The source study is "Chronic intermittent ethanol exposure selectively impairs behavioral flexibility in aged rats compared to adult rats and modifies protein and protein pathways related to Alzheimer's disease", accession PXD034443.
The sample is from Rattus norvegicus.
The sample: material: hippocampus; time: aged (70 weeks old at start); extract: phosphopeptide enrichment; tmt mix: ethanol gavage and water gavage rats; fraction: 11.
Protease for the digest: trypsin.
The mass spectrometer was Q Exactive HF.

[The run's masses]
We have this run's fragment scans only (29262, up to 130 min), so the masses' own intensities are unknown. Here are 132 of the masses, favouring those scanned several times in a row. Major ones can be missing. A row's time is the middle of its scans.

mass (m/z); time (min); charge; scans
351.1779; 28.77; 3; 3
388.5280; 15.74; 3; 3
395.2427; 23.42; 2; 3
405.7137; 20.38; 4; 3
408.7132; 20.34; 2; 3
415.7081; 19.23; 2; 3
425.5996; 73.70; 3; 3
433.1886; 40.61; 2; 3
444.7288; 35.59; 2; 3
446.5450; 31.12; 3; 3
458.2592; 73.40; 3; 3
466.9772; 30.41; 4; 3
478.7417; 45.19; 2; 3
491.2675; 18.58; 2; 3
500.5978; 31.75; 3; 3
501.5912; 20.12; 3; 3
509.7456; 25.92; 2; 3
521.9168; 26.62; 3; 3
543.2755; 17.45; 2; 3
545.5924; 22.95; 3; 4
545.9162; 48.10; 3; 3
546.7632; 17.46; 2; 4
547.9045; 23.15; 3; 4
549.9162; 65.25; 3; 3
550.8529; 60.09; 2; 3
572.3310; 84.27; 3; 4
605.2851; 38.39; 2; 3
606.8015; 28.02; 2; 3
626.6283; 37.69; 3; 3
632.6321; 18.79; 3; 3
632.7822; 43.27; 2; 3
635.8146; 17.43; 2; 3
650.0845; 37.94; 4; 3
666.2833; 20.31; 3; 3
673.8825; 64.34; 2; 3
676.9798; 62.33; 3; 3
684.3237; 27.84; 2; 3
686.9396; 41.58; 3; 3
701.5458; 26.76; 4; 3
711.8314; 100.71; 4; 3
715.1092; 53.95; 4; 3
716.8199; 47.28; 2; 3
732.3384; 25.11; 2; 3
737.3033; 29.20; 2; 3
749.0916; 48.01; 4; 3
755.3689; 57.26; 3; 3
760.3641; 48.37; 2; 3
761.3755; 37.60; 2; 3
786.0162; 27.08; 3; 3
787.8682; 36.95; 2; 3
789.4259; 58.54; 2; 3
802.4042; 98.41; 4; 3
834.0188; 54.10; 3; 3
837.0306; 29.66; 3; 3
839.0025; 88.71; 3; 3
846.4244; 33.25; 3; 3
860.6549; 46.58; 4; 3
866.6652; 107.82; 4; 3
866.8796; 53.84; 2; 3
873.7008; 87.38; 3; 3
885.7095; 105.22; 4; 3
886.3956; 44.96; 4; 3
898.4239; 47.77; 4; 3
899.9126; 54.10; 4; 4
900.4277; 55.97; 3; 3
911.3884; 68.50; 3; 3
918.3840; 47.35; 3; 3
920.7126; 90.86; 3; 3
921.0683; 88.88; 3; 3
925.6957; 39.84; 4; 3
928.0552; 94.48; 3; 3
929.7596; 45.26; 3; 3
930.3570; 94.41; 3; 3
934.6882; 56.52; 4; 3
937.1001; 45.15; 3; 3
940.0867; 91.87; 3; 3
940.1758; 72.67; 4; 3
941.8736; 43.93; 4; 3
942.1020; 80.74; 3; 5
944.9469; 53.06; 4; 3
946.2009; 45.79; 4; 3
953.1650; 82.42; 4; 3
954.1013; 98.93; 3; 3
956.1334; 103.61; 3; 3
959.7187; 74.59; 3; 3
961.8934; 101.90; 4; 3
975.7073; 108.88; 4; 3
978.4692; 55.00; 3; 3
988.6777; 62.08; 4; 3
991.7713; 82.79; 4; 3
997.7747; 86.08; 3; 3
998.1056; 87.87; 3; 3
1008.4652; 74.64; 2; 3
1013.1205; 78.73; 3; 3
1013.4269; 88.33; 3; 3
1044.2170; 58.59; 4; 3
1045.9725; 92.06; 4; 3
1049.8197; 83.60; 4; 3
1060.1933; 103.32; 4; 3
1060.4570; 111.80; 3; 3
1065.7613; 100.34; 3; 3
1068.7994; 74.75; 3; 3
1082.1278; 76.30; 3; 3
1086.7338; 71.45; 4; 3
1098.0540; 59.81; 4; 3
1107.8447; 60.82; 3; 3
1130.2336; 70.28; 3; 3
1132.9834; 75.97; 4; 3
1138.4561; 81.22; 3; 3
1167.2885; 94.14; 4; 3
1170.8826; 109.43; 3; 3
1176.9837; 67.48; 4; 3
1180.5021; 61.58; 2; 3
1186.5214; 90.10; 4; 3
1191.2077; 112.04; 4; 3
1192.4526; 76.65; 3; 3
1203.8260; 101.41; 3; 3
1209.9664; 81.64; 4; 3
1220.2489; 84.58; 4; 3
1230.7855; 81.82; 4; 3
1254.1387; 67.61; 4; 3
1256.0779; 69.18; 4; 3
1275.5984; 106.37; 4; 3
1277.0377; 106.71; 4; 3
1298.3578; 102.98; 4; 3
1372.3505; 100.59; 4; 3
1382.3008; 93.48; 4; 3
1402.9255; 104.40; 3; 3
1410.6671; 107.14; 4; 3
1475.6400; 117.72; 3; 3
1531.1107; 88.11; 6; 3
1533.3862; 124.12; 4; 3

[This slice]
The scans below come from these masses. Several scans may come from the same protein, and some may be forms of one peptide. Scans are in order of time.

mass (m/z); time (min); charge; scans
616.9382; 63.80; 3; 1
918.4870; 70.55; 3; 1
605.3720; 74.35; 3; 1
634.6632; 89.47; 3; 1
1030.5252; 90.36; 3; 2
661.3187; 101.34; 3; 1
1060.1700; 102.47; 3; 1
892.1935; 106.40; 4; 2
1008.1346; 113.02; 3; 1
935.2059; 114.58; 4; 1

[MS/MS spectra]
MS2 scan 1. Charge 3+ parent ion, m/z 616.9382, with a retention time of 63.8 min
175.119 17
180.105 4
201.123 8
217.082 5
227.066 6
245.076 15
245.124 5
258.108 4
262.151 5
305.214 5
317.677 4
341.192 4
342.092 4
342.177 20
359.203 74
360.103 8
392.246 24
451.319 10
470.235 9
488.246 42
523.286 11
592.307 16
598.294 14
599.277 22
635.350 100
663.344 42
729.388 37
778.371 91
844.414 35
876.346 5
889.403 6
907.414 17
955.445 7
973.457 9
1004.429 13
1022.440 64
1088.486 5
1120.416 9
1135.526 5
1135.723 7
Best hit: [TMTpro]-SMS[Phospho]ADEDLQEPSR
Match confidence: 99%
From: Negative elongation factor E (Nelfe, A0A8J8XR86)
Labelled peaks:
ion	m/z
y1	175.119
y3(2+)	180.105
internal-DE-CO	217.082
internal-DE-H2O	227.066
internal-DE	245.076
y2-NH3	245.124
internal-QE	258.108
y2	262.151
intact tag	305.214
y3-H2O	341.192
internal-DED-H2O	342.092
y3-NH3	342.177
y3	359.203
internal-DED	360.103
b1	392.246
y4-H2O	470.235
y4	488.246
b2	523.286
b3-H3PO4	592.307
y5-H2O	598.294
y5-NH3	599.277
b4-H3PO4	663.344
y6	729.388
b5-H3PO4	778.371
y7	844.414
b5	876.346
b6-H3PO4	907.414
y8-H2O	955.445
y8	973.457
b7-H3PO4	1022.440
y9	1088.486
b7	1120.416
b8-H3PO4	1135.526

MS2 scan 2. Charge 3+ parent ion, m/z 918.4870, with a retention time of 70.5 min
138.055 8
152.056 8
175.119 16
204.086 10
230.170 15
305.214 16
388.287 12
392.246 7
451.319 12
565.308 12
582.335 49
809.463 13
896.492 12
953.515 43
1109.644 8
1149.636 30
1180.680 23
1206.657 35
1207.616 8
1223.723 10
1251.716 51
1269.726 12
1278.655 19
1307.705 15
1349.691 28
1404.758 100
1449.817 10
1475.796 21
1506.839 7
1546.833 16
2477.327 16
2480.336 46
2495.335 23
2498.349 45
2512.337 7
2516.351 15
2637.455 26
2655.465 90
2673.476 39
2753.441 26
Best hit: [TMTpro]-SS[Phospho]SK[TMTpro]EAAPTGPVGSGAVPGPGVR
Match confidence: 50%
Runners-up: [TMTpro]-SSS[Phospho]K[TMTpro]EAAPTGPVGSGAVPGPGVR (confidence 45%)
From: Neuronal tyrosine-phosphorylated phosphoinositide-3-kinase adaptor 1 (Nyap1, D3ZDP7)
Labelled peaks for the first candidate:
ion	m/z
y1	175.119
intact tag	305.214
b1	392.246
y6-NH3	565.308
y6	582.335
y9	809.463
y10	896.492
y11	953.515
b5-H3PO4	1109.644
y13	1149.636
b6-H3PO4	1180.680
y14	1206.657
b5	1207.616
b7-H3PO4	1251.716
b6	1278.655
y15	1307.705
b7	1349.691
y16	1404.758
b9-H3PO4	1449.817
y17	1475.796
b10-H3PO4	1506.839
y18	1546.833
p	2753.441

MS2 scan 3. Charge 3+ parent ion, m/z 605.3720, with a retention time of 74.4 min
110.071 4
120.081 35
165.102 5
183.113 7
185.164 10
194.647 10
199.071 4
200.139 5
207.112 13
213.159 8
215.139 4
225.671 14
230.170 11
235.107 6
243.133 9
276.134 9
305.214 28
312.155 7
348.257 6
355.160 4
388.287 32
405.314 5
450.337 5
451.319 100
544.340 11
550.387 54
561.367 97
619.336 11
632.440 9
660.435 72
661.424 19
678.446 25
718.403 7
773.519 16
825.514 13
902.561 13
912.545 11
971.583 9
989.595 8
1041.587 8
Best hit: K[TMTpro]QVLESFQVK[TMTpro]
Match confidence: 95%
From: CD9 antigen (Cd9, P40241)
Labelled peaks:
ion	m/z
F immonium	120.081
internal-VL-CO	185.164
internal-SF-CO	207.112
internal-VL	213.159
internal-LE-CO	215.139
internal-SF	235.107
internal-LE	243.133
internal-FQ	276.134
intact tag	305.214
a1	405.314
y1	451.319
b2-NH3	544.340
y2	550.387
b2	561.367
a3	632.440
b3	660.435
y3-NH3	661.424
y3	678.446
b4	773.519
y4	825.514
b5	902.561
y5	912.545
b6-H2O	971.583
b6	989.595
y6	1041.587

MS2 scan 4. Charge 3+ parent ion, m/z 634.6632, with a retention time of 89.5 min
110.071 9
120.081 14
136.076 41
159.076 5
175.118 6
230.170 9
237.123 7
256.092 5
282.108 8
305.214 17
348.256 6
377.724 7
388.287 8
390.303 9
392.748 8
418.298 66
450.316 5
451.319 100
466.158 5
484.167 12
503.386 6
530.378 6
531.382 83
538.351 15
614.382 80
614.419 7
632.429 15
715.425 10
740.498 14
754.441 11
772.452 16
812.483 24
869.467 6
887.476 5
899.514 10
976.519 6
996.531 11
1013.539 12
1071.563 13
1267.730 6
Best hit: [TMTpro]-LITTDS[Phospho]DGTYK[TMTpro]
Match confidence: 70%
Runners-up: [TMTpro]-LITT[Phospho]DSDGTYK[TMTpro] (confidence 25%)
From: KIAA1549 homolog (Kiaa1549, D3Z9D0)
Labelled peaks for the first candidate:
ion	m/z
Y immonium	136.076
internal-GT	159.076
intact tag	305.214
y4-H2O(2+)	377.724
a1	390.303
b1	418.298
y1	451.319
a2	503.386
b2	531.382
y2	614.382
b3-H2O	614.419
b3	632.429
y3	715.425
y4-H2O	754.441
y4	772.452
y5-H2O	869.467
y5	887.476

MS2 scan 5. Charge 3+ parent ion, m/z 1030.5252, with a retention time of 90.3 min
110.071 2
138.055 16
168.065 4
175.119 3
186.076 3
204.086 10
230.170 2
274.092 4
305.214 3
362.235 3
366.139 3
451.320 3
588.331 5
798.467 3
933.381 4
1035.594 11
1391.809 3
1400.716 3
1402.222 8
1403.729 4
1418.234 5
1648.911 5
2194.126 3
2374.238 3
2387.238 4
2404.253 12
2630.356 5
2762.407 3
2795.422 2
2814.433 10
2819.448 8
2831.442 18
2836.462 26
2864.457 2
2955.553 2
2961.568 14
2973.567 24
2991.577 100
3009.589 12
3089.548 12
Best hit: [TMTpro]-GPEPLGS[Phospho]ASSSSQESLRPPAAAPVLGSR
Match confidence: 30%
Runners-up: [TMTpro]-GPEPLGSASSSS[Phospho]QESLRPPAAAPVLGSR (confidence 15%); [TMTpro]-GPEPLGSAS[Phospho]SSSQESLRPPAAAPVLGSR (confidence 15%); [TMTpro]-GPEPLGSASS[Phospho]SSQESLRPPAAAPVLGSR (confidence 15%); none of these (confidence 25%)
From: Rho GTPase activating protein 23 (Arhgap23, F1M2D4), if the peptide is right
Labelled peaks for the first candidate:
ion	m/z
y1	175.119
intact tag	305.214
b1	362.235
b3	588.331
b5	798.467
y11	1035.594
y14	1391.809
y16	1648.911
y23-H3PO4	2194.126
y25-H3PO4	2404.253
y27-H3PO4	2630.356
p	3089.548

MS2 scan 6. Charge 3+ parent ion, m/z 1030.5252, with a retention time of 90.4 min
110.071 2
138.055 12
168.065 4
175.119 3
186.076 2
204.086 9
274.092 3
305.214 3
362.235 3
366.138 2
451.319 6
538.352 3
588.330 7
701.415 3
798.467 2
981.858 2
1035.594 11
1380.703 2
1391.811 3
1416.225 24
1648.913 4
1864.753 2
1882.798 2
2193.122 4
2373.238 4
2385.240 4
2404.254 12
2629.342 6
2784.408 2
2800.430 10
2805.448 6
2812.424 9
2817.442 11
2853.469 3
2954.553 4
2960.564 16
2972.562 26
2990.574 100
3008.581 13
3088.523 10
Best hit: [TMTpro]-GPEPLGS[Phospho]ASSSSQESLRPPAAAPVLGSR
Match confidence: 30%
Runners-up: [TMTpro]-GPEPLGSAS[Phospho]SSSQESLRPPAAAPVLGSR (confidence 15%); [TMTpro]-GPEPLGSASS[Phospho]SSQESLRPPAAAPVLGSR (confidence 15%); [TMTpro]-GPEPLGSASSSS[Phospho]QESLRPPAAAPVLGSR (confidence 15%); none of these (confidence 25%)
From: Rho GTPase activating protein 23 (Arhgap23, F1M2D4), if the peptide is right
Labelled peaks for the first candidate:
ion	m/z
y1	175.119
intact tag	305.214
b1	362.235
b3	588.330
b5	798.467
y11	1035.594
y14	1391.811
y16	1648.913
y25-H3PO4	2404.254

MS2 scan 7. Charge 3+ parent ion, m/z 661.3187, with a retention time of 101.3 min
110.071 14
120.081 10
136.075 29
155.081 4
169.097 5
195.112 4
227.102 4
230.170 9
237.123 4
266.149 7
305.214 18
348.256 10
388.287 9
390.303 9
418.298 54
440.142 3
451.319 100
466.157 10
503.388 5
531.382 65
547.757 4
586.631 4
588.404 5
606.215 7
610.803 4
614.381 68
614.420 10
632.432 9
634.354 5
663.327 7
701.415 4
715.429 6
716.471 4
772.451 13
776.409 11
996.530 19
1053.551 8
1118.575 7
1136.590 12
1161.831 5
Best hit: [TMTpro]-LITT[Phospho]DS[Phospho]DGTYK[TMTpro]
Match confidence: 90%
Runners-up: [TMTpro]-LIT[Phospho]TDS[Phospho]DGTYK[TMTpro] (confidence 5%)
From: KIAA1549 homolog (Kiaa1549, D3Z9D0)
Labelled peaks for the first candidate:
ion	m/z
Y immonium	136.075
intact tag	305.214
a1	390.303
b1	418.298
y1	451.319
a2	503.388
b2	531.382
y2	614.381
b3-H2O	614.420
b3	632.432
y3	715.429
y4	772.451

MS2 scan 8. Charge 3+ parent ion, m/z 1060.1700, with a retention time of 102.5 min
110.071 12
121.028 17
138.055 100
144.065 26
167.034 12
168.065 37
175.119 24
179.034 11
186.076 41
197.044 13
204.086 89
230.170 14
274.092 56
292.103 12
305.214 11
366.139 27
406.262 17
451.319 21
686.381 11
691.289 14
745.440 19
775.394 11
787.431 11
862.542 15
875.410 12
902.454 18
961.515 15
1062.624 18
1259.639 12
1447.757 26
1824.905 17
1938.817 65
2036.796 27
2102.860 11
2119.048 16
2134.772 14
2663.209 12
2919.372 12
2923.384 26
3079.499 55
Best hit: [TMTpro]-SFFTDGS[Phospho]LDSWGTSEDAEAPSK[TMTpro]R
Match confidence: 85%
Runners-up: none of these (confidence 15%)
From: Rho GTPase activating protein 23 (Arhgap23, F1M2D4)
Labelled peaks:
ion	m/z
y1	175.119
intact tag	305.214
b3	686.381
b4	787.431
y5	862.542
b5	902.454
y7	1062.624
y14	1824.905

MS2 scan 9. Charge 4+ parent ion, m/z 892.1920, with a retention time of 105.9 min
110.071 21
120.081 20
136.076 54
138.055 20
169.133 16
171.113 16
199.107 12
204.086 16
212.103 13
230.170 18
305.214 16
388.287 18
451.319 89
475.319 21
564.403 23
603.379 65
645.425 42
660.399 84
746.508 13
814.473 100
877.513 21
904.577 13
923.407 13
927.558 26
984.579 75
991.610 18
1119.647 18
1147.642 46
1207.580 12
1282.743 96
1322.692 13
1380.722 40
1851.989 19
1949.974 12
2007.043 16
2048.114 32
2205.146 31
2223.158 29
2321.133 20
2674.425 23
Best hit: [TMTpro]-GLQGPGLGYPTS[Phospho]STEDLQPGHSSAS[Phospho]LIK[TMTpro]
Match confidence: 30%
Runners-up: [TMTpro]-GLQGPGLGYPTSS[Phospho]TEDLQPGHSSAS[Phospho]LIK[TMTpro] (confidence 30%); [TMTpro]-GLQGPGLGYPTSST[Phospho]EDLQPGHSSAS[Phospho]LIK[TMTpro] (confidence 15%); [TMTpro]-GLQGPGLGYPT[Phospho]SSTEDLQPGHSSAS[Phospho]LIK[TMTpro] (confidence 10%); none of these (confidence 15%)
From: KIAA1549 homolog (Kiaa1549, D3Z9D0)
Labelled peaks for the first candidate:
ion	m/z
H immonium	110.071
Y immonium	136.076
internal-GL	171.113
internal-PT	199.107
internal-GPG	212.103
intact tag	305.214
y1	451.319
b2	475.319
y2	564.403
b3	603.379
b4	660.399
y4-H3PO4	746.508
b6	814.473
y6-H3PO4	904.577
b7	927.558
b8	984.579
y7-H3PO4	991.610
a9	1119.647
b9	1147.642
y10-H3PO4	1282.743
y10	1380.722
y19-H3PO4	2321.133

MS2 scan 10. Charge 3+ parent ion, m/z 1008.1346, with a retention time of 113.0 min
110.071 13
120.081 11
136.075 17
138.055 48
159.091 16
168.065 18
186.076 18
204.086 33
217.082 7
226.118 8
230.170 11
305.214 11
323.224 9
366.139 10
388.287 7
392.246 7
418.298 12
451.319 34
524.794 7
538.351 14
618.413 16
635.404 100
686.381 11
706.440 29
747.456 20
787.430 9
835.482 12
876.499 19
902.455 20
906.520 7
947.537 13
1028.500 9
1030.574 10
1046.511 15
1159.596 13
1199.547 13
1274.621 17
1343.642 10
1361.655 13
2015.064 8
Relative to scan 8, the neutral mass is about 156.11 Da lighter. Shared peaks include that scan's b3, b4 and b5. Shifted by that mass: scan 8's y5 to 706.440 (y4 here), y7 to 906.520 (y6 here).
Best hit: [TMTpro]-SFFTDGSLDSWGTS[Phospho]EDAEAPSK[TMTpro]
Match confidence: 65%
Runners-up: [TMTpro]-SFFTDGSLDSWGT[Phospho]SEDAEAPSK[TMTpro] (confidence 30%)
From: Rho GTPase activating protein 23 (Arhgap23, F1M2D4)
Labelled peaks for the first candidate:
ion	m/z
F immonium	120.081
W immonium	159.091
internal-TD	217.082
intact tag	305.214
b1	392.246
y1	451.319
y2	538.351
y3	635.404
b3	686.381
y4	706.440
b4	787.430
y5	835.482
b5	902.455
y6	906.520
b7-H2O	1028.500
b7	1046.511
b8	1159.596
b9	1274.621
b10-H2O	1343.642
b10	1361.655

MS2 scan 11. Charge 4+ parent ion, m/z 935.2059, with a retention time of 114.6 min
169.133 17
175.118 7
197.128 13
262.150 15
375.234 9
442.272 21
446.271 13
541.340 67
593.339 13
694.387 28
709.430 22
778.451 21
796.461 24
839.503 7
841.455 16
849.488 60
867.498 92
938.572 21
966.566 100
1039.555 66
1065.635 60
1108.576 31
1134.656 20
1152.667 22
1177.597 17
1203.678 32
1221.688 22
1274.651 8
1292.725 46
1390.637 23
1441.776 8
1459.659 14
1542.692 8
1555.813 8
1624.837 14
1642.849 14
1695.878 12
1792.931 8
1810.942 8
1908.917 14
Best hit: [TMTpro]-HVPASAVVSSAMNSAPVLGTS[Phospho]PSS[Phospho]PTFTFALSR
Match confidence: 95%
From: Rho GTPase activating protein 23 (Arhgap23, F1M2D4)
Labelled peaks:
ion	m/z
internal-VP-CO	169.133
y1	175.118
internal-VP	197.128
y2	262.150
y3	375.234
b1	442.272
y4	446.271
b2	541.340
y5	593.339
y6	694.387
b4	709.430
b5-H2O	778.451
b5	796.461
a6	839.503
y7	841.455
b6-H2O	849.488
b6	867.498
a7	938.572
b7	966.566
y9	1039.555
b8	1065.635
y10-H3PO4	1108.576
b9-H2O	1134.656
b9	1152.667
b10-H2O	1221.688
b11-H2O	1292.725
y12	1390.637
b12	1441.776
y13-H3PO4	1459.659
b13	1555.813
b14-H2O	1624.837
b14	1642.849
b15-H2O	1695.878
b16-H2O	1792.931
b16	1810.942

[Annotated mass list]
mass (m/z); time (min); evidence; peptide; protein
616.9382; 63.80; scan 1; [TMTpro]-SMS[Phospho]ADEDLQEPSR; Nelfe
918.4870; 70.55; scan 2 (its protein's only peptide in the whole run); [TMTpro]-SS[Phospho]SK[TMTpro]EAAPTGPVGSGAVPGPGVR (site uncertain); Nyap1 (rests on one peptide)
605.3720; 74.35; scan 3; K[TMTpro]QVLESFQVK[TMTpro]; Cd9
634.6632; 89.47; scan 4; [TMTpro]-LITTDS[Phospho]DGTYK[TMTpro] (site uncertain); KIAA1549 homolog (D3Z9D0)
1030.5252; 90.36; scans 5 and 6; [TMTpro]-GPEPLGS[Phospho]ASSSSQESLRPPAAAPVLGSR (only a guess); Arhgap23, if the peptide is right
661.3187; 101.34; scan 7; [TMTpro]-LITT[Phospho]DS[Phospho]DGTYK[TMTpro] (site uncertain); KIAA1549 homolog (D3Z9D0)
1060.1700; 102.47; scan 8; [TMTpro]-SFFTDGS[Phospho]LDSWGTSEDAEAPSK[TMTpro]R; Arhgap23
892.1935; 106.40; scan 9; [TMTpro]-GLQGPGLGYPTS[Phospho]STEDLQPGHSSAS[Phospho]LIK[TMTpro] (site uncertain); KIAA1549 homolog (D3Z9D0)
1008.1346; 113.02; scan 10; [TMTpro]-SFFTDGSLDSWGTS[Phospho]EDAEAPSK[TMTpro] (site uncertain); Arhgap23
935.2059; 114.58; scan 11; [TMTpro]-HVPASAVVSSAMNSAPVLGTS[Phospho]PSS[Phospho]PTFTFALSR; Arhgap23

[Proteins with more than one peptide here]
- Scans 4, 7 and 9: 2 peptides of KIAA1549 homolog (Kiaa1549, D3Z9D0). These scans cover residues 1605-1615 and 1889-1916 of its 1937 residues.
- Scans 8, 10 and 11: 3 peptides of Rho GTPase activating protein 23 (Arhgap23, F1M2D4). These scans cover residues 590-622 and 680-702 of its 1505 residues. Scans 5 and 6 may belong here too.